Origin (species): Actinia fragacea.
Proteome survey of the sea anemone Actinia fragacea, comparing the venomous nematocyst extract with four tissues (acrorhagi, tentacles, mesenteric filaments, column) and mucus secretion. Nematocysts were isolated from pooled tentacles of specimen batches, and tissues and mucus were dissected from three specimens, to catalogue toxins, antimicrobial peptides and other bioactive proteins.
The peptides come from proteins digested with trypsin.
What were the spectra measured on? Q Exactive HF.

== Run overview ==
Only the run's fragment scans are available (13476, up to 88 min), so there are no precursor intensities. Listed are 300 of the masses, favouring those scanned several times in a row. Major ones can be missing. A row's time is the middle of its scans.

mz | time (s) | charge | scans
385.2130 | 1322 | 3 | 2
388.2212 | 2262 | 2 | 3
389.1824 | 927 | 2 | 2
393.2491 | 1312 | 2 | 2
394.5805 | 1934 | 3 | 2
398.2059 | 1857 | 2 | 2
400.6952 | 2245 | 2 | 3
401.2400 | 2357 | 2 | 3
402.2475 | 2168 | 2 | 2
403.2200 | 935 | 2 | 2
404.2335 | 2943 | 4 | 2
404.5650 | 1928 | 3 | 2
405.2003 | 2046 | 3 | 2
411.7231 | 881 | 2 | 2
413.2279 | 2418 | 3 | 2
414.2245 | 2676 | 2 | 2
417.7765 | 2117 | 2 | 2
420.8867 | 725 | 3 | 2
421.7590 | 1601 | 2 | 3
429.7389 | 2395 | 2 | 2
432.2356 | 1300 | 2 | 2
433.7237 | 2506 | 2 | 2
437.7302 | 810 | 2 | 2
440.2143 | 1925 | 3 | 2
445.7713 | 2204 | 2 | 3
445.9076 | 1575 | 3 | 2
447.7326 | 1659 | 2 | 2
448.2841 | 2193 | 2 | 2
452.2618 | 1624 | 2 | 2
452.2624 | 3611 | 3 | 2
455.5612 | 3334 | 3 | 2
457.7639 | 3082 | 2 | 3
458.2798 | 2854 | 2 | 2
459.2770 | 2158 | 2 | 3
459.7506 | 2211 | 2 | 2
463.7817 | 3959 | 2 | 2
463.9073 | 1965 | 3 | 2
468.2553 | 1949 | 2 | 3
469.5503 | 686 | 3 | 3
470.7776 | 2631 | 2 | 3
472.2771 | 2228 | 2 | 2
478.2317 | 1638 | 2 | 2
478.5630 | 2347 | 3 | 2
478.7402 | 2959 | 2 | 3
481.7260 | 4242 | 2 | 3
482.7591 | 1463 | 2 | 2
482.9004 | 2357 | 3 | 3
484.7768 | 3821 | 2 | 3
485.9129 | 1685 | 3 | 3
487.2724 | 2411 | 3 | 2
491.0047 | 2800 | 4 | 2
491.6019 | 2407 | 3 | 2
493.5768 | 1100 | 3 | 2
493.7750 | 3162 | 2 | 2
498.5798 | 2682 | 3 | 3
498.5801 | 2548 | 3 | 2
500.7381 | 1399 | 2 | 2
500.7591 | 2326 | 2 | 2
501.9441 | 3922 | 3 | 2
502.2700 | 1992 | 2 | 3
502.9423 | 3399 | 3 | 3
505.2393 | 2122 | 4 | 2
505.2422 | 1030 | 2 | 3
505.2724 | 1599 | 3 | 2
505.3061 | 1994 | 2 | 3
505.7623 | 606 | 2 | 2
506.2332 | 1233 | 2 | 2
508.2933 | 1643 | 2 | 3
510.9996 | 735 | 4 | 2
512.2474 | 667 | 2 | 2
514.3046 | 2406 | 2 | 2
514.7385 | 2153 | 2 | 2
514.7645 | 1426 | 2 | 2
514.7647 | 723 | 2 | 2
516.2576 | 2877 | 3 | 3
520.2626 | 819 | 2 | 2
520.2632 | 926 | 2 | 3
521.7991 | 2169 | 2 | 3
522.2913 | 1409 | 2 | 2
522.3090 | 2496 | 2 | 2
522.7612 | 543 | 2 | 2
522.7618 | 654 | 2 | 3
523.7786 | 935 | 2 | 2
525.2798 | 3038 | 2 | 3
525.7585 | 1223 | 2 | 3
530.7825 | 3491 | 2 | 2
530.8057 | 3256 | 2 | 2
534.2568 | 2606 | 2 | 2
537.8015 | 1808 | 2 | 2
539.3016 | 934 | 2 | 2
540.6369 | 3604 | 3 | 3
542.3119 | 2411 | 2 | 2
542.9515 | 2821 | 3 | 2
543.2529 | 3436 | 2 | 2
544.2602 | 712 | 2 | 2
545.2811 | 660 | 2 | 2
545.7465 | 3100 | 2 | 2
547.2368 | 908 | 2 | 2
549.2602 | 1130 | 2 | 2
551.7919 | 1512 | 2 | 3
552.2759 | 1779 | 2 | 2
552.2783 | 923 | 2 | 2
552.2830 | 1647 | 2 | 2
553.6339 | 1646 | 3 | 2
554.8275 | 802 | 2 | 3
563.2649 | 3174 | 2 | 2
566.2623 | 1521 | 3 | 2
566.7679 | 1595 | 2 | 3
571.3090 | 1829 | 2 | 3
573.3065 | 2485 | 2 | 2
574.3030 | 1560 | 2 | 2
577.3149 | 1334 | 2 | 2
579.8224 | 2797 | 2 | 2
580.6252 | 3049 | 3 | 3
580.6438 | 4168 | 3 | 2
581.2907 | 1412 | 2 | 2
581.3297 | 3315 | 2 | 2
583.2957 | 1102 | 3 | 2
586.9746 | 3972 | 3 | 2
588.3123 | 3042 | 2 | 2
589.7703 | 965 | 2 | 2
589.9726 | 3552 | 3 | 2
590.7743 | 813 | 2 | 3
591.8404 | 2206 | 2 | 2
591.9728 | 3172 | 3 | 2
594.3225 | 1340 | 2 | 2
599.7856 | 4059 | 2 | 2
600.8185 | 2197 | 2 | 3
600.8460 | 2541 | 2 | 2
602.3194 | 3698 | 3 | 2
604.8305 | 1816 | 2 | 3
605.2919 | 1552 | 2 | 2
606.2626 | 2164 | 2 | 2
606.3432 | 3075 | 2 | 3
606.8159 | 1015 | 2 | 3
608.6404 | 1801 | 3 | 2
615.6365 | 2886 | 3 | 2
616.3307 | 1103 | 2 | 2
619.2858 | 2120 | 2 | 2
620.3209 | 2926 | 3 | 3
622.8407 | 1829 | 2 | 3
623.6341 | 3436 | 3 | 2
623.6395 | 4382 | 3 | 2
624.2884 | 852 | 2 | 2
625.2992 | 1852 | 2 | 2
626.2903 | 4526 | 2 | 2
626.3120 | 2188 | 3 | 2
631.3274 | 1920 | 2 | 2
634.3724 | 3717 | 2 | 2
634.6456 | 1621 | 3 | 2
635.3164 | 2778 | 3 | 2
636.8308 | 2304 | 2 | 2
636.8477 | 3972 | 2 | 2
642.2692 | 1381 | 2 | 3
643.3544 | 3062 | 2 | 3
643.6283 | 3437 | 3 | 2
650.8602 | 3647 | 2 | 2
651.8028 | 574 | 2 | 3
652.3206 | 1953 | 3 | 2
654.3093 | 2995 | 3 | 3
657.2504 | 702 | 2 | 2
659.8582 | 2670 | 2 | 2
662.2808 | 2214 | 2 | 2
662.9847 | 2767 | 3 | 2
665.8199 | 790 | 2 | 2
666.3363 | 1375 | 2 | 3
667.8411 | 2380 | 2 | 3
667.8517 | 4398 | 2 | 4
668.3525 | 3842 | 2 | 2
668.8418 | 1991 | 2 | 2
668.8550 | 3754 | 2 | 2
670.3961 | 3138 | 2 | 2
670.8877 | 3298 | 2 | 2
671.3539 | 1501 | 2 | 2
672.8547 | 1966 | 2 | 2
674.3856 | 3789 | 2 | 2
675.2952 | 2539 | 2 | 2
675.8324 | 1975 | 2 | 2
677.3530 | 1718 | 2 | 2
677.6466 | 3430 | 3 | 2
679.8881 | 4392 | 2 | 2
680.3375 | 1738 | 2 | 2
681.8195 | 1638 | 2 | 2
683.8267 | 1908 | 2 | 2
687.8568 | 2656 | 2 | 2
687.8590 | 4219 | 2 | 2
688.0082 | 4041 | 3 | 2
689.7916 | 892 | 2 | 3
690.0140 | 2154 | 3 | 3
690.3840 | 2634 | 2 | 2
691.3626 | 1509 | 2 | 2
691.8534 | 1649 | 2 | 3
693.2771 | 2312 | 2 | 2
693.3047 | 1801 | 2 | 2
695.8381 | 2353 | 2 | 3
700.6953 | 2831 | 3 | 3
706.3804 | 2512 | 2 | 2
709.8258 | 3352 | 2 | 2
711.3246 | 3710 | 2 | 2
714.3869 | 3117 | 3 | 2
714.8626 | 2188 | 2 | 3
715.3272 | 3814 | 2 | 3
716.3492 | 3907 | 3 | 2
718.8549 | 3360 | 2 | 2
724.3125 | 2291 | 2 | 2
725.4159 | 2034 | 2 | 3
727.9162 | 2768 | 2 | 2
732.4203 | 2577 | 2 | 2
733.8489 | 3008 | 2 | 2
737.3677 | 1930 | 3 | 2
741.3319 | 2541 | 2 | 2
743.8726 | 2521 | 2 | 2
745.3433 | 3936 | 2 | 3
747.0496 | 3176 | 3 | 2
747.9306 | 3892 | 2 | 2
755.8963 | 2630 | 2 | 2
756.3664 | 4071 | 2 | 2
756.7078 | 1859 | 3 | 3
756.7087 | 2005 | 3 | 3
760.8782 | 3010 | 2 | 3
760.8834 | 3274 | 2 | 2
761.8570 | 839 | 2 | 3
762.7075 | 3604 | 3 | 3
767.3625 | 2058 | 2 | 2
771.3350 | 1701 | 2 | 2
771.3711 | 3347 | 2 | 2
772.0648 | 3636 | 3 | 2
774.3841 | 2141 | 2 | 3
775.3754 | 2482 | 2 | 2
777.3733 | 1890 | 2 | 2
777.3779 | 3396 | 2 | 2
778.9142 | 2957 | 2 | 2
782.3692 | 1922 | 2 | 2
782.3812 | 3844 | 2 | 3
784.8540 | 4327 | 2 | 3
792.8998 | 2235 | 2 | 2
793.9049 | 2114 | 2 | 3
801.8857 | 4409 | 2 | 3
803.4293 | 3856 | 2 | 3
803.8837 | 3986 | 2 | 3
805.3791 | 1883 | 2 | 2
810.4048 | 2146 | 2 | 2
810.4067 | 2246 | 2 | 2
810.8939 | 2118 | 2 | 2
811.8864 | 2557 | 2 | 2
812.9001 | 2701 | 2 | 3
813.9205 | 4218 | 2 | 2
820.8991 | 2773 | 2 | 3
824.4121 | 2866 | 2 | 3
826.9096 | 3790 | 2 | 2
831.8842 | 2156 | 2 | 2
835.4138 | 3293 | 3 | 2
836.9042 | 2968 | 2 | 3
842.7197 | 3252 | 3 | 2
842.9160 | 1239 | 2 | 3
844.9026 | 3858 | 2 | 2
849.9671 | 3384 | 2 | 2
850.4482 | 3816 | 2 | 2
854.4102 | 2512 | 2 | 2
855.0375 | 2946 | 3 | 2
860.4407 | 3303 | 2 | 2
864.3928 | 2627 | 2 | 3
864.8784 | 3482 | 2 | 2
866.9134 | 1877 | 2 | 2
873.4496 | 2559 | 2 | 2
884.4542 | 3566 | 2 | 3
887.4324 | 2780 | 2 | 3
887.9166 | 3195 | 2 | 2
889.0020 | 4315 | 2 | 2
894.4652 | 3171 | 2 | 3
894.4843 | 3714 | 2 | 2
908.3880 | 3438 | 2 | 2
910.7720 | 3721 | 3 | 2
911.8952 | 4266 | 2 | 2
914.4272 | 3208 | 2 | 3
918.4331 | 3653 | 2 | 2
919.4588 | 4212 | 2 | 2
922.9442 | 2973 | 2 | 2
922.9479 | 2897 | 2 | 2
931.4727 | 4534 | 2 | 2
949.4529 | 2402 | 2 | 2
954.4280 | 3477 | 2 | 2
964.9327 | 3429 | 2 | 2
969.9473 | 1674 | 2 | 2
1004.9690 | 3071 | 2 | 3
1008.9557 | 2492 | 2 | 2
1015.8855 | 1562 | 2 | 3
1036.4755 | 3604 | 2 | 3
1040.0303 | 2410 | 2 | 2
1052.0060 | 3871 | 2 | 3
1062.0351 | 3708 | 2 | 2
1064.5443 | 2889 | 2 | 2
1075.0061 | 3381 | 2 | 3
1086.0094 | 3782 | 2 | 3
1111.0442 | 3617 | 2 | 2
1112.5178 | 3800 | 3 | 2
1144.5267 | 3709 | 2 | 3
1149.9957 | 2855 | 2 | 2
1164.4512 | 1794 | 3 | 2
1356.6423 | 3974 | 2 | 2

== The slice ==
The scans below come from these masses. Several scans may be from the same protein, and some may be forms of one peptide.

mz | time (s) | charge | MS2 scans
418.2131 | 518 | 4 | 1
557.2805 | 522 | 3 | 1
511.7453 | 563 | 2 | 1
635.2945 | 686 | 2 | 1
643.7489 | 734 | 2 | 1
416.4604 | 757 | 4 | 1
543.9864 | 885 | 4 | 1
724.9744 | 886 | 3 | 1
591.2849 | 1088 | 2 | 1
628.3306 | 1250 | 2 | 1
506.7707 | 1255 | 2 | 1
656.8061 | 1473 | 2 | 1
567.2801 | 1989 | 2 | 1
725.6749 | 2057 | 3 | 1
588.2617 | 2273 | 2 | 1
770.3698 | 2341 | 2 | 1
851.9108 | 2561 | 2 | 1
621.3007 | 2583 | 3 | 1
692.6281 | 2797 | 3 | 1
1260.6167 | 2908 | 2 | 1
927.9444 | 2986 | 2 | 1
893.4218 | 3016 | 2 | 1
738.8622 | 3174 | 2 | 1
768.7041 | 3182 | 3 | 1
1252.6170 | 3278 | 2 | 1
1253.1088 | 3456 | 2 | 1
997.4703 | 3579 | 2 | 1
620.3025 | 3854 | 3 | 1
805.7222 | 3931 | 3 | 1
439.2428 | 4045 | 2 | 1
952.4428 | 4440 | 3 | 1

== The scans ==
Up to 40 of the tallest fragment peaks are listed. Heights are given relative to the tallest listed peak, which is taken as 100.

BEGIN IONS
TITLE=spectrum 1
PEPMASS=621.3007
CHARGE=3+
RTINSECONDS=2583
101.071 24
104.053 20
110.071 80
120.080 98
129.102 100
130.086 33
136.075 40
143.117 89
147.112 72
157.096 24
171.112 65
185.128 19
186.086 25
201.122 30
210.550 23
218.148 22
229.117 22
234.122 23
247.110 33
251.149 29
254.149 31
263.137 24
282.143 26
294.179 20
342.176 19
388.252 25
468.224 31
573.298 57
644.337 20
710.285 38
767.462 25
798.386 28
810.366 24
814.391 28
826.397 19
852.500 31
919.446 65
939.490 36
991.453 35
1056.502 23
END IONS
Putative peptide: no reliable match

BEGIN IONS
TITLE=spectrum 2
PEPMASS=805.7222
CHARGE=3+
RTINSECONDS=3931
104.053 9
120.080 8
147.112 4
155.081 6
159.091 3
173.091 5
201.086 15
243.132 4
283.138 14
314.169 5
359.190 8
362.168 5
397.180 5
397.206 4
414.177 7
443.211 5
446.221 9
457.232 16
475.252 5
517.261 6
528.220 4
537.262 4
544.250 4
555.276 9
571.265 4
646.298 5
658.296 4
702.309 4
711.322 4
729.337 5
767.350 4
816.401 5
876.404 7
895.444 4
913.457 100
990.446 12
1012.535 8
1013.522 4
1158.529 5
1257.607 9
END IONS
Putative peptide: AEIEQSAFNPANMVPGIEASPDK
ID confidence: secure
Source protein: Catalase (LOC116300772, A0A6P8IFP3, Actinia tenebrosa)
Labelled peaks: 104.053 [M immonium], 120.080 [F immonium], 147.112 [y1], 155.081 [int PG], 173.091 [a2], 201.086 [b2], 243.132 [int EI], 283.138 [int NPA], 314.169 [b3], 359.190 [y3], 397.180 [int NPAN], 397.206 [int PGIE], 414.177 [int PANM], 443.211 [b4], 446.221 [y4], 457.232 [y9^2+], 517.261 [y5], 555.276 [int PGIEAS], 571.265 [b5], 646.298 [y6], 658.296 [b6], 711.322 [b7-H2O], 729.337 [b7], 816.401 [y8], 876.404 [b8], 895.444 [y9-H2O], 913.457 [y9], 990.446 [b9], 1158.529 [b11], 1257.607 [y12]

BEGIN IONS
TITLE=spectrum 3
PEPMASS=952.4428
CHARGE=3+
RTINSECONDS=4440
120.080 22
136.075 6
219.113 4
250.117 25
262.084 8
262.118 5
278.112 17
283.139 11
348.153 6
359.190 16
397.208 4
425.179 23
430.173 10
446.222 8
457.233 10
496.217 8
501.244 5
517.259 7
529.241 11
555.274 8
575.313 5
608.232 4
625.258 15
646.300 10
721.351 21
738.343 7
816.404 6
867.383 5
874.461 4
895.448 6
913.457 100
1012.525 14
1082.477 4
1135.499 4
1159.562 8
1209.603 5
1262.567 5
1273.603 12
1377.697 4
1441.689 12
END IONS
Relative to scan 2, this peptide measures about 440.16 Da heavier. Recurring here: scan 2's y3, y4, y5, y6, y8, y9 and y9^2+.
Putative peptide: NYFAEIEQSAFNPANM(+15.99)VPGIEASPDK
ID confidence: secure
Source protein: Catalase (LOC116300772, A0A6P8IFP3, Actinia tenebrosa)
Labelled peaks: 120.080 [F immonium], 136.075 [Y immonium], 219.113 [int FA], 250.117 [a2], 262.084 [int NM(+15.99)], 262.118 [int FN], 278.112 [b2], 283.139 [int NPA], 348.153 [int FAE], 359.190 [y3], 397.208 [int PGIE], 425.179 [b3], 430.173 [int PANM(+15.99)], 446.222 [y4], 457.233 [y9^2+], 496.217 [b4], 517.259 [y5], 529.241 [int PANM(+15.99)V], 555.274 [int PGIEAS], 608.232 [b5-NH3], 625.258 [b5], 646.300 [y6], 721.351 [y14^2+], 738.343 [b6], 816.404 [y8], 867.383 [b7], 895.448 [y9-H2O], 913.457 [y9], 1012.525 [y10], 1082.477 [b9], 1135.499 [b10-H2O], 1159.562 [y11], 1209.603 [y12-CH4SO], 1273.603 [y12], 1377.697 [y14-CH4SO], 1441.689 [y14]

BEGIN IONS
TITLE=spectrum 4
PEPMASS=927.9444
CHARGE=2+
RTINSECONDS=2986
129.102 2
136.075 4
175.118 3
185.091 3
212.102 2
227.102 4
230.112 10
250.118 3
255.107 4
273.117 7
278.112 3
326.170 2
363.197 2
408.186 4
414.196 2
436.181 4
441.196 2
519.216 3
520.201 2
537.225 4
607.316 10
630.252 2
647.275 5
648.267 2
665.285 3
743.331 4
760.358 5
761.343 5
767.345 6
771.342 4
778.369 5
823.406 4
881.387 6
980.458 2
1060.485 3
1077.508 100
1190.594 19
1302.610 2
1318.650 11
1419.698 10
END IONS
Putative peptide: GTNYTQLPVNC(+57.02)PFSTR
ID confidence: secure
Source protein: Catalase (LOC116300772, A0A6P8IFP3, Actinia tenebrosa)
Labelled peaks: 136.075 [Y immonium], 175.118 [y1], 212.102 [int TQ-H2O], 230.112 [int TQ], 250.118 [int NY-CO], 255.107 [b3-H2O], 273.117 [b3], 278.112 [int NY], 363.197 [y3], 408.186 [a4], 436.181 [b4], 519.216 [b5-H2O], 520.201 [b5-NH3], 537.225 [b5], 607.316 [y5], 647.275 [b6-H2O], 665.285 [b6], 760.358 [b7-H2O], 761.343 [b7-NH3], 767.345 [y6], 778.369 [b7], 881.387 [y7], 980.458 [y8], 1060.485 [y9-NH3], 1077.508 [y9], 1190.594 [y10], 1318.650 [y11], 1419.698 [y12]

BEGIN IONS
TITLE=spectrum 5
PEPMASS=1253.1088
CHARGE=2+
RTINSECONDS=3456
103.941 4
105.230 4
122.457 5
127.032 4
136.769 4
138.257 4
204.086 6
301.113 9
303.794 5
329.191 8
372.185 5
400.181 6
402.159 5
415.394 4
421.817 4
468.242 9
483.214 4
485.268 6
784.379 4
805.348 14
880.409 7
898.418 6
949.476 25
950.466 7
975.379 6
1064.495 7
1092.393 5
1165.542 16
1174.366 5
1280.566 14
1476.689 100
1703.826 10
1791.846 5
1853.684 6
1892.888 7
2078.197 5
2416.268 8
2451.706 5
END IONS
Putative peptide: GQDVLTTSGGIPVDTN(+0.98)TSTMTVGPR
ID confidence: probable
Source protein: Catalase (LOC116300772, A0A6P8IFP3, Actinia tenebrosa)
Labelled peaks: 301.113 [b3], 329.191 [y3], 372.185 [a4], 400.181 [b4], 784.379 [b8-H2O], 898.418 [b10-H2O], 949.476 [y9], 1064.495 [y10], 1165.542 [y11], 1280.566 [y12], 1476.689 [y14], 1703.826 [y17]

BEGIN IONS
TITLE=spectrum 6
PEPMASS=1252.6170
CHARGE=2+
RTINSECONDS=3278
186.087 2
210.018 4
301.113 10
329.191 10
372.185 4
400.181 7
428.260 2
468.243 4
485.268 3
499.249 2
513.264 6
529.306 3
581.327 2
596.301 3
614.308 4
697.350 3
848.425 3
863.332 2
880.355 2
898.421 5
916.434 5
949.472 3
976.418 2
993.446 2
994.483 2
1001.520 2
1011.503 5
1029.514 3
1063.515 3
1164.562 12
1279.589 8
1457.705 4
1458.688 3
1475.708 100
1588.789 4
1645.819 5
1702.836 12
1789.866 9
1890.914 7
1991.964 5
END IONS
Relative to scan 5, this peptide measures about 0.98 Da lighter. Recurring here: that scan's b3, b4, y3 and y9. Shifted by that mass: scan 5's y10 to 1063.515, y11 to 1164.562, y12 to 1279.589, y14 to 1475.708, y17 to 1702.836.
Putative peptide: GQDVLTTSGGIPVDTNTSTMTVGPR
ID confidence: secure
Source protein: Catalase (LOC116300772, A0A6P8IFP3, Actinia tenebrosa)
Labelled peaks: 186.087 [b2], 301.113 [b3], 329.191 [y3], 372.185 [a4], 400.181 [b4], 428.260 [y4], 485.268 [a5], 513.264 [b5], 529.306 [y5], 596.301 [b6-H2O], 614.308 [b6], 697.350 [b7-H2O], 848.425 [y8], 898.421 [b10-H2O], 916.434 [b10], 949.472 [y9], 1001.520 [a11], 1011.503 [b11-H2O], 1029.514 [b11], 1063.515 [y10], 1164.562 [y11], 1279.589 [y12], 1457.705 [y14-H2O], 1458.688 [y14-NH3], 1475.708 [y14], 1588.789 [y15], 1645.819 [y16], 1702.836 [y17], 1789.866 [y18], 1890.914 [y19], 1991.964 [y20]

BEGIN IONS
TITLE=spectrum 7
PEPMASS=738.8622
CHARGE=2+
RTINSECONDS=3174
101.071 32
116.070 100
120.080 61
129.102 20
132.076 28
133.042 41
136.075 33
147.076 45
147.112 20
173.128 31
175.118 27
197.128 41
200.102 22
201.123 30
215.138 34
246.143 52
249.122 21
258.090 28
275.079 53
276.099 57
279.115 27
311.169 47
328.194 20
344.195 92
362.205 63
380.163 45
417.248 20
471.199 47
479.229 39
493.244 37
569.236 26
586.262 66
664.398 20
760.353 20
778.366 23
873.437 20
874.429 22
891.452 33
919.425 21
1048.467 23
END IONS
Putative peptide: LGTNYTQLPVNC(+57.02)P
ID confidence: probable
Source protein: Catalase (LOC116300772, A0A6P8IFP3, Actinia tenebrosa)
Labelled peaks: 101.071 [Q immonium], 116.070 [y1], 133.042 [C(cam) immonium], 136.075 [Y immonium], 258.090 [y2-H2O], 276.099 [y2], 311.169 [int PVN], 471.199 [y4-H2O], 569.236 [y5-NH3], 586.262 [y5], 760.353 [b7-H2O], 778.366 [b7], 873.437 [b8-H2O], 874.429 [b8-NH3], 891.452 [b8]

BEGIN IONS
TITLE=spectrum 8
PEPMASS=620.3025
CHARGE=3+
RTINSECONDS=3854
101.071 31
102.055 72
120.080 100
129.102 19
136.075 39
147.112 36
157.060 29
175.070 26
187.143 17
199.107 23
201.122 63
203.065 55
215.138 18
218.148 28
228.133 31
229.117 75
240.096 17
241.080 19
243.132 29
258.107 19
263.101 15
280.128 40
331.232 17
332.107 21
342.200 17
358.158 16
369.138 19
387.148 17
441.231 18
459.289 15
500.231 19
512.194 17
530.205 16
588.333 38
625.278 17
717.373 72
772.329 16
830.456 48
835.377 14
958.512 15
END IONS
Putative peptide: SDEPTLEEQLEEQLAK
ID confidence: secure
Source protein: peptidylprolyl isomerase (LOC116303842, A0A6P8ISL5, Actinia tenebrosa)
Labelled peaks: 101.071 [Q immonium], 102.055 [E immonium], 129.102 [y1-H2O], 147.112 [y1], 175.070 [a2], 187.143 [int TL-CO], 199.107 [int PT], 201.122 [y2-NH3], 203.065 [b2], 215.138 [int TL], 218.148 [y2], 240.096 [int EQ-H2O], 243.132 [int LE], 258.107 [int EQ], 331.232 [y3], 332.107 [b3], 369.138 [int EEQ-H2O], 387.148 [int EEQ], 441.231 [int EPTL], 459.289 [y4], 500.231 [int LEEQ], 512.194 [b5-H2O], 530.205 [b5], 588.333 [y5], 625.278 [b6-H2O], 717.373 [y6], 772.329 [b7], 830.456 [y7], 958.512 [y8]

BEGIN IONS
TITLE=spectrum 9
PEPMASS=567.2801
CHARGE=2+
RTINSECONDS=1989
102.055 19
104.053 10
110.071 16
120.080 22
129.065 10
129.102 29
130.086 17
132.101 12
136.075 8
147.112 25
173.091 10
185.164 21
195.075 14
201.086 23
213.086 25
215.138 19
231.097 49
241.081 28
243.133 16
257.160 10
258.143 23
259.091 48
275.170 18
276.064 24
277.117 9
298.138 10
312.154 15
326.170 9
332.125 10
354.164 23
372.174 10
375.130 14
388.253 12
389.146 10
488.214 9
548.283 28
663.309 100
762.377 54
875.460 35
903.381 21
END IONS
Putative peptide: EELVDC(+57.02)LQK
ID confidence: secure
Source protein: Uncharacterized protein LOC116288555 isoform X2 (LOC116288555, A0A6P8HF24, Actinia tenebrosa)
Labelled peaks: 102.055 [a1], 129.102 [y1-H2O], 130.086 [y1-NH3], 147.112 [y1], 215.138 [int EL-CO], 231.097 [a2], 241.081 [b2-H2O], 243.133 [int EL], 257.160 [y2-H2O], 258.143 [y2-NH3], 259.091 [b2], 275.170 [y2], 276.064 [int DC(+57.02)], 354.164 [b3-H2O], 372.174 [b3], 375.130 [int VDC(+57.02)], 388.253 [y3], 389.146 [int DC(+57.02)L], 488.214 [int LVDC(+57.02)], 548.283 [y4], 663.309 [y5], 762.377 [y6], 875.460 [y7]

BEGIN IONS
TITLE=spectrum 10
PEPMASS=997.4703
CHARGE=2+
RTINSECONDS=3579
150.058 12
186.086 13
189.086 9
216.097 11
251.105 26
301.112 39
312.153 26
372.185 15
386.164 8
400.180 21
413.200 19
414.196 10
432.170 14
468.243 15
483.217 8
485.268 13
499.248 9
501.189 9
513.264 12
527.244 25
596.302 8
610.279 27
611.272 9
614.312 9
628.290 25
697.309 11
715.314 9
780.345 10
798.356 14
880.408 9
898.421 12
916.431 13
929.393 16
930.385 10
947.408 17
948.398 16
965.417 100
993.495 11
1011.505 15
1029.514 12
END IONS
Against scan 6, this peptide measures about 510.29 Da lighter. Recurring here: that scan's b2, b3, b4, b5, b6, b10 and b11. Shifted by that mass: scan 6's y14 to 965.417 (y9 here).
Putative peptide: GQDVLTTSGGIPVDTNTSTM
ID confidence: probable
Source protein: Catalase (LOC116300772, A0A6P8IFP3, Actinia tenebrosa)
Labelled peaks: 150.058 [y1], 186.086 [b2], 189.086 [int TS], 216.097 [int TN], 251.105 [y2], 301.112 [b3], 312.153 [int PVD], 372.185 [a4], 400.180 [b4], 413.200 [int PVDT], 432.170 [int DTNT], 485.268 [a5], 513.264 [b5], 527.244 [int PVDTN], 596.302 [b6-H2O], 614.312 [b6], 628.290 [int PVDTNT], 898.421 [b10-H2O], 916.431 [b10], 947.408 [y9-H2O], 948.398 [y9-NH3], 965.417 [y9], 1011.505 [b11-H2O], 1029.514 [b11]

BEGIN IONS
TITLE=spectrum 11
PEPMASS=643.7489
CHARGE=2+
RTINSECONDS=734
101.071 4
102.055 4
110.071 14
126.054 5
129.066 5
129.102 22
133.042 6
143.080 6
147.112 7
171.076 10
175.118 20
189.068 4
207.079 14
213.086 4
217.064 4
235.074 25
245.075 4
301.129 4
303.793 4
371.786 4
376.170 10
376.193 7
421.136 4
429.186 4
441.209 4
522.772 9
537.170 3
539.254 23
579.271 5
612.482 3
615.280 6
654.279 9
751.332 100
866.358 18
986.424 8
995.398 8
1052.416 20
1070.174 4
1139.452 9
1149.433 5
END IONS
Putative peptide: M(+15.99)SGEDPDYSNR
ID confidence: secure
Source protein: Catalase (LOC116300772, A0A6P8IFP3, Actinia tenebrosa)
Labelled peaks: 102.055 [E immonium], 171.076 [b2-CH4SO], 175.118 [y1], 207.079 [a2], 213.086 [int DP], 217.064 [b2-H2O], 235.074 [b2], 245.075 [int ED], 376.170 [y6^2+], 376.193 [y3], 421.136 [b4], 539.254 [y4], 654.279 [y5], 751.332 [y6], 866.358 [y7], 995.398 [y8], 1052.416 [y9], 1139.452 [y10]

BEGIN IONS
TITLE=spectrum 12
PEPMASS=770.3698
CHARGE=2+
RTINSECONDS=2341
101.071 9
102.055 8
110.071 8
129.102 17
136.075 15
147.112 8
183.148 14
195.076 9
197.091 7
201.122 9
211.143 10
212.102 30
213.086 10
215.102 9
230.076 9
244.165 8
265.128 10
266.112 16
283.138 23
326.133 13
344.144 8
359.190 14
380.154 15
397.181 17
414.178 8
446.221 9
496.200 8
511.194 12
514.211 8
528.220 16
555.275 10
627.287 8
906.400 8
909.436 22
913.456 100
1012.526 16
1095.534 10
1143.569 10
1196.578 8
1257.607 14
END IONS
Compared with scan 2, this peptide measures about 875.42 Da lighter. Recurring here: that scan's y1, y3, y4, y9 and y12.
Putative peptide: NPANMVPGIEASPDK
ID confidence: probable
Source protein: Catalase (LOC116300772, A0A6P8IFP3, Actinia tenebrosa)
Labelled peaks: 102.055 [E immonium], 129.102 [y1-H2O], 147.112 [y1], 195.076 [b2-NH3], 212.102 [b2], 213.086 [int PD], 265.128 [b3-H2O], 266.112 [b3-NH3], 283.138 [b3], 359.190 [y3], 380.154 [b4-NH3], 397.181 [b4], 414.178 [int PANM], 446.221 [y4], 511.194 [b5-NH3], 528.220 [b5], 555.275 [int PGIEAS], 627.287 [b6], 913.456 [y9], 1012.526 [y10], 1143.569 [y11], 1257.607 [y12]

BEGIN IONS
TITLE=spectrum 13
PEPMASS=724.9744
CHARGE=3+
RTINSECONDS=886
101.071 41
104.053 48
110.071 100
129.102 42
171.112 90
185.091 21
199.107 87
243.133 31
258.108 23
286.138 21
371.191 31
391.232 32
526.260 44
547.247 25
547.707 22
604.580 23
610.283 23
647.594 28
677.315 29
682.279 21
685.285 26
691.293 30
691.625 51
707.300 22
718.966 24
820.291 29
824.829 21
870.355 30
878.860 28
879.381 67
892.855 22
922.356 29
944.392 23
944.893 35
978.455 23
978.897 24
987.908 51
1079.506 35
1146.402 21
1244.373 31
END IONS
Putative peptide: TPSMC(+57.02)QDHHTVHTDHQEL
ID confidence: secure
Source protein: Glucosidase 2 subunit beta (LOC116287952, A0A6P8HD93, Actinia tenebrosa)
Labelled peaks: 101.071 [Q immonium], 104.053 [M immonium], 110.071 [H immonium], 171.112 [a2], 185.091 [int PS], 199.107 [b2], 243.133 [y2-H2O], 258.108 [int QE], 286.138 [b3], 371.191 [y3-H2O], 526.260 [y4], 547.707 [b9^2+], 677.315 [y11^2+], 691.293 [y17^3+], 691.625 [y17^3+ isotope], 718.966 [precursor-H2O^3+], 820.291 [b7], 870.355 [y14-NH3^2+], 892.855 [b15^2+], 944.392 [y15^2+], 944.893 [y15^2+ isotope], 978.455 [y8], 978.897 [y16-H2O^2+], 987.908 [y16^2+], 1079.506 [y9]

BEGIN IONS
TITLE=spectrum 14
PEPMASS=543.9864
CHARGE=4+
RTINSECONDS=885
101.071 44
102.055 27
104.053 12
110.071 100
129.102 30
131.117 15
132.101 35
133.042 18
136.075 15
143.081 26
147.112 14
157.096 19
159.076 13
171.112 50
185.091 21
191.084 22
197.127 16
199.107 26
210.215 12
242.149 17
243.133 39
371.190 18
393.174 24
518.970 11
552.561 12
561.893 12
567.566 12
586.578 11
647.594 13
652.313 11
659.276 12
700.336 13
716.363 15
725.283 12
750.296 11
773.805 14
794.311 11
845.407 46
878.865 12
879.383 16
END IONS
Putative peptide: TPSMC(+57.02)QDHHTVHTDHQEL
ID confidence: uncertain
Source protein: Glucosidase 2 subunit beta (LOC116287952, A0A6P8HD93, Actinia tenebrosa), if the peptide is right
Labelled peaks: 101.071 [Q immonium], 102.055 [E immonium], 104.053 [M immonium], 110.071 [H immonium], 132.101 [y1], 133.042 [C(cam) immonium], 171.112 [a2], 199.107 [b2], 243.133 [y2-H2O], 371.190 [y3-H2O], 878.865 [y14^2+], 879.383 [y7]

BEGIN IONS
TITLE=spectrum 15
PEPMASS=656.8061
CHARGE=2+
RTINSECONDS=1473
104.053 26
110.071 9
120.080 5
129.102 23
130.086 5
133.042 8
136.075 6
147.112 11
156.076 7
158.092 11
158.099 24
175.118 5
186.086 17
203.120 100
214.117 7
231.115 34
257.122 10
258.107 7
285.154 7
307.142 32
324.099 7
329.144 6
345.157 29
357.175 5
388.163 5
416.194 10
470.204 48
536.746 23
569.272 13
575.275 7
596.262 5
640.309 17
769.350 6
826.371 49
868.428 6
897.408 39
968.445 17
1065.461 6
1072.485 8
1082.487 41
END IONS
Putative peptide: MVNAAGEAVYC(+57.02)K
ID confidence: secure
Source protein: Catalase (LOC116300772, A0A6P8IFP3, Actinia tenebrosa)
Labelled peaks: 104.053 [M immonium], 129.102 [y1-H2O], 130.086 [y1-NH3], 133.042 [C(cam) immonium], 136.075 [Y immonium], 147.112 [y1], 158.092 [int NA-CO], 186.086 [int NA], 203.120 [a2], 214.117 [int VN], 231.115 [b2], 257.122 [int NAA], 258.107 [int AGE], 285.154 [int VNA], 307.142 [y2], 324.099 [int YC(+57.02)], 329.144 [int AAGE], 345.157 [b3], 357.175 [int GEAV], 416.194 [b4], 470.204 [y3], 569.272 [y4], 640.309 [y5], 769.350 [y6], 826.371 [y7], 897.408 [y8], 968.445 [y9], 1065.461 [y10-NH3], 1082.487 [y10]

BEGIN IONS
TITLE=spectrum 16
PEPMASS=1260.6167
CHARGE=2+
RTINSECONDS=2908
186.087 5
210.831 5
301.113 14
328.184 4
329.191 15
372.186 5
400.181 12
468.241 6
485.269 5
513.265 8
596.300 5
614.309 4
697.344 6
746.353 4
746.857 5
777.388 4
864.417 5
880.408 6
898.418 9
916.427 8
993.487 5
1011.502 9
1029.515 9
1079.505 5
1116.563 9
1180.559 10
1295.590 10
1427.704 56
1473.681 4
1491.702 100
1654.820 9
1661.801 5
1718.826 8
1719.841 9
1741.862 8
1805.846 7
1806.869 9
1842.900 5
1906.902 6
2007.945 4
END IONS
Against scan 6, the neutral mass is about 16.00 Da heavier. The peaks in common include scan 6's b2, b3, b4, b5, b6, b10, b11 and y3. Shifted by that mass: scan 6's y8 to 864.417, y10 to 1079.505, y11 to 1180.559, y12 to 1295.590, y14 to 1491.702.
Putative peptide: GQDVLTTSGGIPVDTNTSTM(+15.99)TVGPR
ID confidence: secure
Source protein: Catalase (LOC116300772, A0A6P8IFP3, Actinia tenebrosa)
Labelled peaks: 186.087 [b2], 301.113 [b3], 328.184 [int DVL], 329.191 [y3], 372.186 [a4], 400.181 [b4], 485.269 [a5], 513.265 [b5], 596.300 [b6-H2O], 614.309 [b6], 697.344 [b7-H2O], 746.353 [y14^2+], 746.857 [y14^2+ isotope], 777.388 [y7], 864.417 [y8], 898.418 [b10-H2O], 916.427 [b10], 1011.502 [b11-H2O], 1029.515 [b11], 1079.505 [y10], 1116.563 [y11-CH4SO], 1180.559 [y11], 1295.590 [y12], 1427.704 [y14-CH4SO], 1473.681 [y14-H2O], 1491.702 [y14], 1654.820 [y17-CH4SO], 1661.801 [y16], 1718.826 [y17], 1719.841 [y17 isotope], 1741.862 [y18-CH4SO], 1805.846 [y18], 1842.900 [y19-CH4SO], 1906.902 [y19], 2007.945 [y20]

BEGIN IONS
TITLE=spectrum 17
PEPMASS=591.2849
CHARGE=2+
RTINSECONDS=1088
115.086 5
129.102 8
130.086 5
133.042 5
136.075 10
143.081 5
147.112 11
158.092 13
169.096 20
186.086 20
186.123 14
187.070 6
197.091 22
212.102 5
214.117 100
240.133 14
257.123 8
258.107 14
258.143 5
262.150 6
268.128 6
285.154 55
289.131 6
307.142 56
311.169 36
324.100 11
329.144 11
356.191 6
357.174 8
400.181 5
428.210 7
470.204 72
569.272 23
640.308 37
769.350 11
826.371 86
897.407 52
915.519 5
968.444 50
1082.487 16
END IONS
Relative to scan 15, the neutral mass is about 131.04 Da lighter. The peaks in common include that scan's y3, y4, y5, y6, y7, y8, y9 and y10. Shifted by that mass: that scan's b3 to 214.117 (b2 here), b4 to 285.154 (b3 here).
Putative peptide: VNAAGEAVYC(+57.02)K
ID confidence: secure
Source protein: Catalase (LOC116300772, A0A6P8IFP3, Actinia tenebrosa)
Labelled peaks: 115.086 [int AA-CO], 129.102 [y1-H2O], 130.086 [y1-NH3], 133.042 [C(cam) immonium], 136.075 [Y immonium], 143.081 [int AA], 147.112 [y1], 158.092 [int NA-CO], 186.086 [int NA], 186.123 [a2], 187.070 [int GE], 197.091 [b2-NH3], 214.117 [b2], 257.123 [int NAA], 258.107 [int AGE], 268.128 [b3-NH3], 285.154 [b3], 289.131 [y2-H2O], 307.142 [y2], 324.100 [int YC(+57.02)], 329.144 [int AAGE], 356.191 [b4], 357.174 [int GEAV], 470.204 [y3], 569.272 [y4], 640.308 [y5], 769.350 [y6], 826.371 [y7], 897.407 [y8], 968.444 [y9], 1082.487 [y10]

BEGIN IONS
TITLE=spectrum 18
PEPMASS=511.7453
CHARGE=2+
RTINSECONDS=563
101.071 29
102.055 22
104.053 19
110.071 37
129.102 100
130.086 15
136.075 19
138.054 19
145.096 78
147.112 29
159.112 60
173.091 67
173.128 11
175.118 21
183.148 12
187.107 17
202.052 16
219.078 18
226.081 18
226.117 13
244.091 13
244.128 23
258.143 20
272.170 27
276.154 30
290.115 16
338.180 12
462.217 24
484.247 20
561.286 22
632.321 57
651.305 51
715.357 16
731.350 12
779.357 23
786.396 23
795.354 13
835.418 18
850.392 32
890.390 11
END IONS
Putative peptide: TAAM(+15.99)AVADEK
ID confidence: secure
Source protein: peptidylprolyl isomerase (LOC116303842, A0A6P8ISL5, Actinia tenebrosa)
Labelled peaks: 102.055 [E immonium], 104.053 [M immonium], 129.102 [y1-H2O], 130.086 [y1-NH3], 145.096 [a2], 147.112 [y1], 173.091 [b2], 219.078 [int AM(+15.99)], 226.117 [b3-H2O], 244.128 [b3], 258.143 [y2-H2O], 276.154 [y2], 290.115 [int AAM(+15.99)], 462.217 [y4], 561.286 [y5], 632.321 [y6], 715.357 [y7-CH4SO], 779.357 [y7], 786.396 [y8-CH4SO], 850.392 [y8]

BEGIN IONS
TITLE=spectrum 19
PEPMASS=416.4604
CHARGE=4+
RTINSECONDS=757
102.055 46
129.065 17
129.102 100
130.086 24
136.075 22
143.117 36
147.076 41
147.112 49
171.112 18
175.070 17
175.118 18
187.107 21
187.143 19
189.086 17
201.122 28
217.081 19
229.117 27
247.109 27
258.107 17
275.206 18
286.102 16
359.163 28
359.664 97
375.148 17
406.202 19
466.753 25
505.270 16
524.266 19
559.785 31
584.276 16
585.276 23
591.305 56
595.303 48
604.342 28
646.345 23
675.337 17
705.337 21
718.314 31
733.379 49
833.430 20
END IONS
Putative peptide: SSEAVAADVKDEGEKK
ID confidence: secure
Source protein: Claspin-like (LOC116292010, A0A6P8HR02, Actinia tenebrosa)
Labelled peaks: 102.055 [E immonium], 129.102 [y1-H2O], 130.086 [y1-NH3], 147.076 [a2], 147.112 [y1], 175.070 [b2], 258.107 [int AAD], 275.206 [y2], 286.102 [b3-H2O], 375.148 [b4], 466.753 [y8^2+], 524.266 [y9^2+], 559.785 [y10^2+], 595.303 [y11^2+], 705.337 [y6], 833.430 [y7]

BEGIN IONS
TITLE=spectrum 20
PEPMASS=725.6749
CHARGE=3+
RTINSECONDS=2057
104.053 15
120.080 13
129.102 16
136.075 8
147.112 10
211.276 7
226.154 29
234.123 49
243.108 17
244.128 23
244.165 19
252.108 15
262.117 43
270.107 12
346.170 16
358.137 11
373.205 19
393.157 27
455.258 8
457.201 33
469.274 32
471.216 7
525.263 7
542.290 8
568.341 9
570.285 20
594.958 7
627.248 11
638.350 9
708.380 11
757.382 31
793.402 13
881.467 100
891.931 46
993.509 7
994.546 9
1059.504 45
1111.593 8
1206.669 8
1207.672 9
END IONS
Putative peptide: NFMPGDPTQKPGPGQYSPEK
ID confidence: probable
Source protein: Outer dense fiber protein 3-like (LOC116293679, A0A6P8HKU5, Actinia tenebrosa)
Labelled peaks: 104.053 [M immonium], 120.080 [F immonium], 129.102 [y1-H2O], 136.075 [Y immonium], 147.112 [y1], 234.123 [a2], 262.117 [b2], 270.107 [int PGD], 373.205 [y3], 393.157 [b3], 455.258 [int PTQK], 594.958 [y17^3+], 757.382 [y14^2+], 891.931 [y17^2+], 1059.504 [y10]

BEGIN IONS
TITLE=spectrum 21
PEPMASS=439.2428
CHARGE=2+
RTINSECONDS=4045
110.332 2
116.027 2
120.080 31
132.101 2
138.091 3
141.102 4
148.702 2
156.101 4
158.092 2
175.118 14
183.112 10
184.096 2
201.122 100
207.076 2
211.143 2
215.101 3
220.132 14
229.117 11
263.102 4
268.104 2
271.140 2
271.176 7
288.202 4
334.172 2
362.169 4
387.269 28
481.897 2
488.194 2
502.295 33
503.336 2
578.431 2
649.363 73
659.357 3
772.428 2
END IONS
Putative peptide: DLFDVLR
ID confidence: probable
Source protein: Uncharacterized protein LOC116288527 (LOC116288527, A0A6P8H7B5, Actinia tenebrosa)
Labelled peaks: 120.080 [F immonium], 158.092 [y1-NH3], 175.118 [y1], 201.122 [a2], 215.101 [int DV], 229.117 [b2], 263.102 [int FD], 271.176 [y2-NH3], 288.202 [y2], 362.169 [int FDV], 387.269 [y3], 502.295 [y4], 649.363 [y5]

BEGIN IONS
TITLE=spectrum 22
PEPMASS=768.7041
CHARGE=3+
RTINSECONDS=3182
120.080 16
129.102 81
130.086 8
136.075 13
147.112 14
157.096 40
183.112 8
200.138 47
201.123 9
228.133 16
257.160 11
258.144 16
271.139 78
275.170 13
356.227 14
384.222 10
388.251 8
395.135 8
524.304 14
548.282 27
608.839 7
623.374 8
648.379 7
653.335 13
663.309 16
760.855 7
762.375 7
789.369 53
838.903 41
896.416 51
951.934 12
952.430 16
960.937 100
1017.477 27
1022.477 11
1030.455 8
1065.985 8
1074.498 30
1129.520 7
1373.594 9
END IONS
Against scan 9, the neutral mass is about 1170.54 Da heavier. Shared peaks include that scan's y1, y2, y3, y4, y5 and y6.
Putative peptide: GVNIEDVGAC(+57.02)REELVDC(+57.02)LQK
ID confidence: secure
Source protein: Uncharacterized protein LOC116288555 isoform X2 (LOC116288555, A0A6P8HF24, Actinia tenebrosa)
Labelled peaks: 129.102 [a2], 130.086 [y1-NH3], 147.112 [y1], 157.096 [b2], 200.138 [int NI-CO], 228.133 [int NI], 257.160 [y2-H2O], 258.144 [y2-NH3], 271.139 [b3], 275.170 [y2], 356.227 [a4], 384.222 [b4], 388.251 [y3], 548.282 [y4], 663.309 [y5], 760.855 [y12^2+], 762.375 [y6], 789.369 [y13^2+], 838.903 [y14^2+], 896.416 [y15^2+], 951.934 [y16-H2O^2+], 952.430 [y16-NH3^2+], 960.937 [y16^2+], 1017.477 [y17^2+], 1065.985 [y18-NH3^2+], 1074.498 [y18^2+]

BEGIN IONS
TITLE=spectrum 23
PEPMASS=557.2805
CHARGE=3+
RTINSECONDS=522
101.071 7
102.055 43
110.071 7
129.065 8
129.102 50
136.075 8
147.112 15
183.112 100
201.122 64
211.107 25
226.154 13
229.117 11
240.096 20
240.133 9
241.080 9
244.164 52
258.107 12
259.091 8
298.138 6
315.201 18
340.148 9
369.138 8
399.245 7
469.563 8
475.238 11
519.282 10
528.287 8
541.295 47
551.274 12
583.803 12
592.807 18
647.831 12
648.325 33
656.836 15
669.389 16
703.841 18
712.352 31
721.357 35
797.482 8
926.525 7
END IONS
Putative peptide: EVEQEEEKKPEAPK
ID confidence: secure
Source protein: Band 4.1-like protein 1 isoform X1 (LOC116298809, A0A6P8IC53, Actinia tenebrosa)
Labelled peaks: 101.071 [Q immonium], 102.055 [a1], 129.102 [y1-H2O], 147.112 [y1], 201.122 [a2], 211.107 [b2-H2O], 226.154 [y2-H2O], 229.117 [b2], 240.096 [int EQ-H2O], 241.080 [int EE-H2O], 244.164 [y2], 258.107 [int EQ], 259.091 [int EE], 298.138 [int PEA], 315.201 [y3], 340.148 [b3-H2O], 399.245 [y7^2+], 519.282 [y9-H2O^2+], 528.287 [y9^2+], 541.295 [y5], 551.274 [precursor-H2O^3+], 583.803 [y10-H2O^2+], 592.807 [y10^2+], 647.831 [y11-H2O^2+], 648.325 [y11-NH3^2+], 656.836 [y11^2+], 669.389 [y6], 712.352 [y12-H2O^2+], 721.357 [y12^2+], 797.482 [y7], 926.525 [y8]

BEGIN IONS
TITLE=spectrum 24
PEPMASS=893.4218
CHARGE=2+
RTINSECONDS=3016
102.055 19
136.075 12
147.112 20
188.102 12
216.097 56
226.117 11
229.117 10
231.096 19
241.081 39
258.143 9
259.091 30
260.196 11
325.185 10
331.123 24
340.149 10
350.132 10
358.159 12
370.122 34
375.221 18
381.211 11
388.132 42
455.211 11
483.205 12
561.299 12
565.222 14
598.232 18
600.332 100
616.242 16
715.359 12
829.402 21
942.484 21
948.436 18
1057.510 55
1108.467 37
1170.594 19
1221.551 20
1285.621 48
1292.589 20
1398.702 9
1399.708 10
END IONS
Putative peptide: EEEIDIDLNDPQVEK
ID confidence: secure
Source protein: Claspin-like (LOC116292010, A0A6P8HR02, Actinia tenebrosa)
Labelled peaks: 102.055 [a1], 147.112 [y1], 226.117 [int PQ], 229.117 [int ID], 231.096 [a2], 241.081 [b2-H2O], 258.143 [y2-H2O], 259.091 [b2], 325.185 [int PQV], 340.149 [int EID-H2O], 358.159 [int EID], 370.122 [b3-H2O], 375.221 [y3], 388.132 [b3], 483.205 [b4-H2O], 598.232 [b5-H2O], 600.332 [y5], 616.242 [b5], 715.359 [y6], 829.402 [y7], 942.484 [y8], 1057.510 [y9], 1170.594 [y10], 1285.621 [y11], 1398.702 [y12], 1399.708 [y12 isotope]

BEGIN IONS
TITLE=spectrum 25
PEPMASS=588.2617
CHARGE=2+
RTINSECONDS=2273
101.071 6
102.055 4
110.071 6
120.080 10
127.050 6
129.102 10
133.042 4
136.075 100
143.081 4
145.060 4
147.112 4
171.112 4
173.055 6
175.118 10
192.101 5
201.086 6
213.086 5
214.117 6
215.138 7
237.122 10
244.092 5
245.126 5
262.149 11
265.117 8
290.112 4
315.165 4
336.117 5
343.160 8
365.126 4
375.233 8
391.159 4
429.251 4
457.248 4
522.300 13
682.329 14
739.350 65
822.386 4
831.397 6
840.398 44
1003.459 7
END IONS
Putative peptide: GDYTGC(+57.02)FLSR
ID confidence: secure
Source protein: Uncharacterized protein LOC116288555 isoform X2 (LOC116288555, A0A6P8HF24, Actinia tenebrosa)
Labelled peaks: 120.080 [F immonium], 133.042 [C(cam) immonium], 136.075 [Y immonium], 145.060 [a2], 173.055 [b2], 175.118 [y1], 237.122 [int YT-CO], 245.126 [y2-NH3], 262.149 [y2], 265.117 [int YT], 336.117 [b3], 365.126 [int GC(+57.02)F], 375.233 [y3], 522.300 [y4], 682.329 [y5], 739.350 [y6], 822.386 [y7-H2O], 840.398 [y7], 1003.459 [y8]

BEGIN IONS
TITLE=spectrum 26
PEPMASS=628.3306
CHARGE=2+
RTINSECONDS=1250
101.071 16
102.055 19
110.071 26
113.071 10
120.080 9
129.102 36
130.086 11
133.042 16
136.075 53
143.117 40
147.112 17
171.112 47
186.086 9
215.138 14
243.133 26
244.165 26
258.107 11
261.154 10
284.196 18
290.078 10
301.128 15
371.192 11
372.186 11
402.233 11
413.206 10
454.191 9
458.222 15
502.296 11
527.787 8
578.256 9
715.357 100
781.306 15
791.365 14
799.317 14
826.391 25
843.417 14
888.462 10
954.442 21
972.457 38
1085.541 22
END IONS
Putative peptide: AVIEQPSESAPK
ID confidence: secure
Source protein: Claspin-like (LOC116292010, A0A6P8HR02, Actinia tenebrosa)
Labelled peaks: 101.071 [Q immonium], 102.055 [E immonium], 129.102 [y1-H2O], 130.086 [y1-NH3], 143.117 [a2], 147.112 [y1], 171.112 [b2], 215.138 [int IE-CO], 243.133 [int IE], 244.165 [y2], 258.107 [int EQ], 284.196 [b3], 371.192 [int IEQ], 402.233 [y4], 413.206 [y8-H2O^2+], 715.357 [y7], 826.391 [y8-NH3], 843.417 [y8], 954.442 [y9-H2O], 972.457 [y9], 1085.541 [y10]

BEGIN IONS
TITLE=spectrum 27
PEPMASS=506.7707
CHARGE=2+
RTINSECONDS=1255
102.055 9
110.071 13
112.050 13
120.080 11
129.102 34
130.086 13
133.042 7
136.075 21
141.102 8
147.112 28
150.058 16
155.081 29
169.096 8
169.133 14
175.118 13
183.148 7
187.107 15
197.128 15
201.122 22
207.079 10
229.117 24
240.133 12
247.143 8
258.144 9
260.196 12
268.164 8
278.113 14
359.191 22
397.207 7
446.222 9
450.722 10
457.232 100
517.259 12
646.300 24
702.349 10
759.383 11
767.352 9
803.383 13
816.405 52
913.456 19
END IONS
Against scan 12, this peptide measures about 527.20 Da lighter. Recurring here: that scan's y1, y3, y4 and y9.
Putative peptide: VPGIEASPDK
ID confidence: secure
Source protein: Catalase (LOC116300772, A0A6P8IFP3, Actinia tenebrosa)
Labelled peaks: 102.055 [E immonium], 129.102 [y1-H2O], 130.086 [y1-NH3], 147.112 [y1], 155.081 [int PG], 169.133 [a2], 197.128 [b2], 268.164 [int PGI], 359.191 [y3], 397.207 [int PGIE], 446.222 [y4], 457.232 [y9^2+], 517.259 [y5], 646.300 [y6], 759.383 [y7], 816.405 [y8], 913.456 [y9]

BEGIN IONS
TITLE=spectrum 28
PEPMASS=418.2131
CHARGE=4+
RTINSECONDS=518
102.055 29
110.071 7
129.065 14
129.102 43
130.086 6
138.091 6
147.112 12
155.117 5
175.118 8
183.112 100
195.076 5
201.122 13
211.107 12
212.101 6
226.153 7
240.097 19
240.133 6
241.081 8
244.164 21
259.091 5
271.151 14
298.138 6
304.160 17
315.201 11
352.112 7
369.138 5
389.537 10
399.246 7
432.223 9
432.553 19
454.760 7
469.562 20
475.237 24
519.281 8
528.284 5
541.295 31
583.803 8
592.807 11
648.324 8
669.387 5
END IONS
The same neutral mass as scan 23, in a different charge state and at about the same time. The peaks in common include that scan's y1, y2, y3, y5, y6, y7^2+, y9^2+ and y10^2+.
Putative peptide: EVEQEEEKKPEAPK
ID confidence: secure
Source protein: Band 4.1-like protein 1 isoform X1 (LOC116298809, A0A6P8IC53, Actinia tenebrosa)
Labelled peaks: 102.055 [a1], 129.102 [y1-H2O], 130.086 [y1-NH3], 147.112 [y1], 201.122 [a2], 211.107 [b2-H2O], 226.153 [y2-H2O], 244.164 [y2], 271.151 [y5^2+], 298.138 [int PEA], 315.201 [y3], 399.246 [y7^2+], 454.760 [y8-H2O^2+], 519.281 [y9-H2O^2+], 528.284 [y9^2+], 541.295 [y5], 583.803 [y10-H2O^2+], 592.807 [y10^2+], 648.324 [y11-NH3^2+], 669.387 [y6]

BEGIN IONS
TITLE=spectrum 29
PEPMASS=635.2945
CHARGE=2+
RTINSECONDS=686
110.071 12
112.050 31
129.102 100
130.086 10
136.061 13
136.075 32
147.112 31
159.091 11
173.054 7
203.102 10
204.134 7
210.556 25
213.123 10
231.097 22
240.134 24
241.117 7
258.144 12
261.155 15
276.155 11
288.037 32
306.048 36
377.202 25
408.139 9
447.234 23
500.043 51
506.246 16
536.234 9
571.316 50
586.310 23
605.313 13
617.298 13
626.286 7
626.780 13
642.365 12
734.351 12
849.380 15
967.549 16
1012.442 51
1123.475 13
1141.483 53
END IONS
Putative peptide: KEYDEVETEK
ID confidence: secure
Source protein: Glucosidase 2 subunit beta (LOC116287952, A0A6P8HD93, Actinia tenebrosa)
Labelled peaks: 129.102 [y1-H2O], 130.086 [y1-NH3], 136.075 [Y immonium], 147.112 [y1], 203.102 [int ET-CO], 231.097 [int ET], 240.134 [b2-H2O], 241.117 [b2-NH3], 258.144 [b2], 276.155 [y2], 377.202 [y3], 408.139 [int EYD], 506.246 [y4], 536.234 [b4], 605.313 [y5], 626.286 [precursor-H2O^2+], 626.780 [precursor-NH3^2+], 734.351 [y6], 849.380 [y7], 1012.442 [y8], 1123.475 [b9], 1141.483 [y9]

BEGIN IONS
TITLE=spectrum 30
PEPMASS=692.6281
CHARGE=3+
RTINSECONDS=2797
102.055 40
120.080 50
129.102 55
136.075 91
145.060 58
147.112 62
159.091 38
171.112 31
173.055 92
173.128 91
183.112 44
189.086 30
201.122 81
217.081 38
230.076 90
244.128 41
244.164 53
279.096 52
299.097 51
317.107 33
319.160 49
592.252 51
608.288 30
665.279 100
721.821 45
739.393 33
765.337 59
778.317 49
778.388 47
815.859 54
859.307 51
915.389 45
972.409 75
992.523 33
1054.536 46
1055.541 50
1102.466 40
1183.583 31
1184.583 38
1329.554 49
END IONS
Putative peptide: DGGSETSLGNWGHWSGEGDK
ID confidence: secure
Source protein: Glucosidase 2 subunit beta (LOC116287952, A0A6P8HD93, Actinia tenebrosa)
Labelled peaks: 102.055 [E immonium], 129.102 [y1-H2O], 145.060 [a2], 147.112 [y1], 159.091 [W immonium], 171.112 [int LG], 173.055 [b2], 173.128 [int SL-CO], 183.112 [int SL-H2O], 189.086 [int TS], 201.122 [int SL], 217.081 [int SE], 230.076 [b3], 244.128 [y2-H2O], 299.097 [b4-H2O], 317.107 [b4], 319.160 [y3], 592.252 [y6], 665.279 [y12^2+], 721.821 [y13^2+], 765.337 [y14^2+], 815.859 [y15^2+], 915.389 [y8], 972.409 [y9], 1329.554 [y12]

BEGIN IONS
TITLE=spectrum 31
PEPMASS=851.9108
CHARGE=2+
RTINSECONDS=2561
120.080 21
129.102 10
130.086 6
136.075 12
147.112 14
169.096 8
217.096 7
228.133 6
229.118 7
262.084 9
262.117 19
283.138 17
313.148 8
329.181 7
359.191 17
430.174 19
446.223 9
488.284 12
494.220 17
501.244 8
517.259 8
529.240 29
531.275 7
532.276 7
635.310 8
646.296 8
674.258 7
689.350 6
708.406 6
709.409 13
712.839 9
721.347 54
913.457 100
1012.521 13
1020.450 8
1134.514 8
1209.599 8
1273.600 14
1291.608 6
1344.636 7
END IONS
Relative to scan 3, this peptide measures about 1152.50 Da lighter. Shared peaks include scan 3's y3, y4, y5, y6, y9, y10, y12 and y14^2+.
Putative peptide: FNPANM(+15.99)VPGIEASPDK
ID confidence: secure
Source protein: Catalase (LOC116300772, A0A6P8IFP3, Actinia tenebrosa)
Labelled peaks: 120.080 [F immonium], 129.102 [y1-H2O], 130.086 [y1-NH3], 147.112 [y1], 169.096 [int PA], 262.084 [int NM(+15.99)], 262.117 [b2], 283.138 [int NPA], 359.191 [y3], 430.174 [int PANM(+15.99)], 446.223 [y4], 517.259 [y5], 529.240 [int PANM(+15.99)V], 646.296 [y6], 674.258 [b6-NH3], 689.350 [y14-CH4SO^2+], 712.839 [y14-NH3^2+], 721.347 [y14^2+], 913.457 [y9], 1012.521 [y10], 1209.599 [y12-CH4SO], 1273.600 [y12]

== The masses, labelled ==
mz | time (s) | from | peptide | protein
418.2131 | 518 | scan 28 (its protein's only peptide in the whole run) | EVEQEEEKKPEAPK | Band 4.1-like protein 1 isoform X1 (A0A6P8IC53) (rests on one peptide)
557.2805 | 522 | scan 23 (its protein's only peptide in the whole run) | EVEQEEEKKPEAPK | Band 4.1-like protein 1 isoform X1 (A0A6P8IC53) (rests on one peptide)
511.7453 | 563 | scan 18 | TAAM(+15.99)AVADEK | peptidylprolyl isomerase (A0A6P8ISL5)
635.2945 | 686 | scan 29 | KEYDEVETEK | Glucosidase 2 subunit beta (A0A6P8HD93)
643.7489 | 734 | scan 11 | M(+15.99)SGEDPDYSNR | Catalase (A0A6P8IFP3)
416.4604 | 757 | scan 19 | SSEAVAADVKDEGEKK | Claspin-like (A0A6P8HR02)
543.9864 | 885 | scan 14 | TPSMC(+57.02)QDHHTVHTDHQEL (uncertain) | Glucosidase 2 subunit beta (A0A6P8HD93), if the peptide is right
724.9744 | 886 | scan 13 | TPSMC(+57.02)QDHHTVHTDHQEL | Glucosidase 2 subunit beta (A0A6P8HD93)
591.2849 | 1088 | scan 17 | VNAAGEAVYC(+57.02)K | Catalase (A0A6P8IFP3)
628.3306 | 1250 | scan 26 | AVIEQPSESAPK | Claspin-like (A0A6P8HR02)
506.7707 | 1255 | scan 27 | VPGIEASPDK | Catalase (A0A6P8IFP3)
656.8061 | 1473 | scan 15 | MVNAAGEAVYC(+57.02)K | Catalase (A0A6P8IFP3)
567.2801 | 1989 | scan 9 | EELVDC(+57.02)LQK | Uncharacterized protein LOC116288555 isoform X2 (A0A6P8HF24)
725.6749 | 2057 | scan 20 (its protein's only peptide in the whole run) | NFMPGDPTQKPGPGQYSPEK | Outer dense fiber protein 3-like (A0A6P8HKU5) (rests on one peptide)
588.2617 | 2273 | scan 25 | GDYTGC(+57.02)FLSR | Uncharacterized protein LOC116288555 isoform X2 (A0A6P8HF24)
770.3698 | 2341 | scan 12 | NPANMVPGIEASPDK | Catalase (A0A6P8IFP3)
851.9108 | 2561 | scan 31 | FNPANM(+15.99)VPGIEASPDK | Catalase (A0A6P8IFP3)
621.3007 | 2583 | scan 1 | unknown | -
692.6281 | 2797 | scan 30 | DGGSETSLGNWGHWSGEGDK | Glucosidase 2 subunit beta (A0A6P8HD93)
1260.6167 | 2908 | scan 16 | GQDVLTTSGGIPVDTNTSTM(+15.99)TVGPR | Catalase (A0A6P8IFP3)
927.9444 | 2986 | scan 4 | GTNYTQLPVNC(+57.02)PFSTR | Catalase (A0A6P8IFP3)
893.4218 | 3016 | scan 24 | EEEIDIDLNDPQVEK | Claspin-like (A0A6P8HR02)
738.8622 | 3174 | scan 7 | LGTNYTQLPVNC(+57.02)P | Catalase (A0A6P8IFP3)
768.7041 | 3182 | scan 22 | GVNIEDVGAC(+57.02)REELVDC(+57.02)LQK | Uncharacterized protein LOC116288555 isoform X2 (A0A6P8HF24)
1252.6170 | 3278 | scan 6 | GQDVLTTSGGIPVDTNTSTMTVGPR | Catalase (A0A6P8IFP3)
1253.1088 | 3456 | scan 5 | GQDVLTTSGGIPVDTN(+0.98)TSTMTVGPR | Catalase (A0A6P8IFP3)
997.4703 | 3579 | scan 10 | GQDVLTTSGGIPVDTNTSTM | Catalase (A0A6P8IFP3)
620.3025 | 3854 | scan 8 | SDEPTLEEQLEEQLAK | peptidylprolyl isomerase (A0A6P8ISL5)
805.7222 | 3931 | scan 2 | AEIEQSAFNPANMVPGIEASPDK | Catalase (A0A6P8IFP3)
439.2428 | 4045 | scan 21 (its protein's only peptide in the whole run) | DLFDVLR | Uncharacterized protein LOC116288527 (A0A6P8H7B5) (rests on one peptide)
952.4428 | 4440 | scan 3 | NYFAEIEQSAFNPANM(+15.99)VPGIEASPDK | Catalase (A0A6P8IFP3)

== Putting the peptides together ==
- Scans 2, 3, 4, 5, 6, 7, 10, 11, 12, 15, 16, 17, 27 and 31: 12 peptides of Catalase (LOC116300772, A0A6P8IFP3, Actinia tenebrosa). These scans cover residues 20-44, 219-230, 250-260, 321-346 and 363-379 of its 509 residues.
- Scans 8 and 18: 2 peptides of peptidylprolyl isomerase (LOC116303842, A0A6P8ISL5, Actinia tenebrosa). These scans cover residues 75-90 and 92-101 of its 235 residues.
- Scans 9, 22 and 25: 3 peptides of Uncharacterized protein LOC116288555 isoform X2 (LOC116288555, A0A6P8HF24, Actinia tenebrosa). These scans cover residues 74-103 of its 117 residues.
- Scans 13, 29 and 30: 3 peptides of Glucosidase 2 subunit beta (LOC116287952, A0A6P8HD93, Actinia tenebrosa). These scans cover residues 341-350, 405-424 and 473-490 of its 490 residues. Scan 14 may belong here too.
- Scans 19, 24 and 26: 3 peptides of Claspin-like (LOC116292010, A0A6P8HR02, Actinia tenebrosa). These scans cover residues 190-205 and 214-240 of its 465 residues.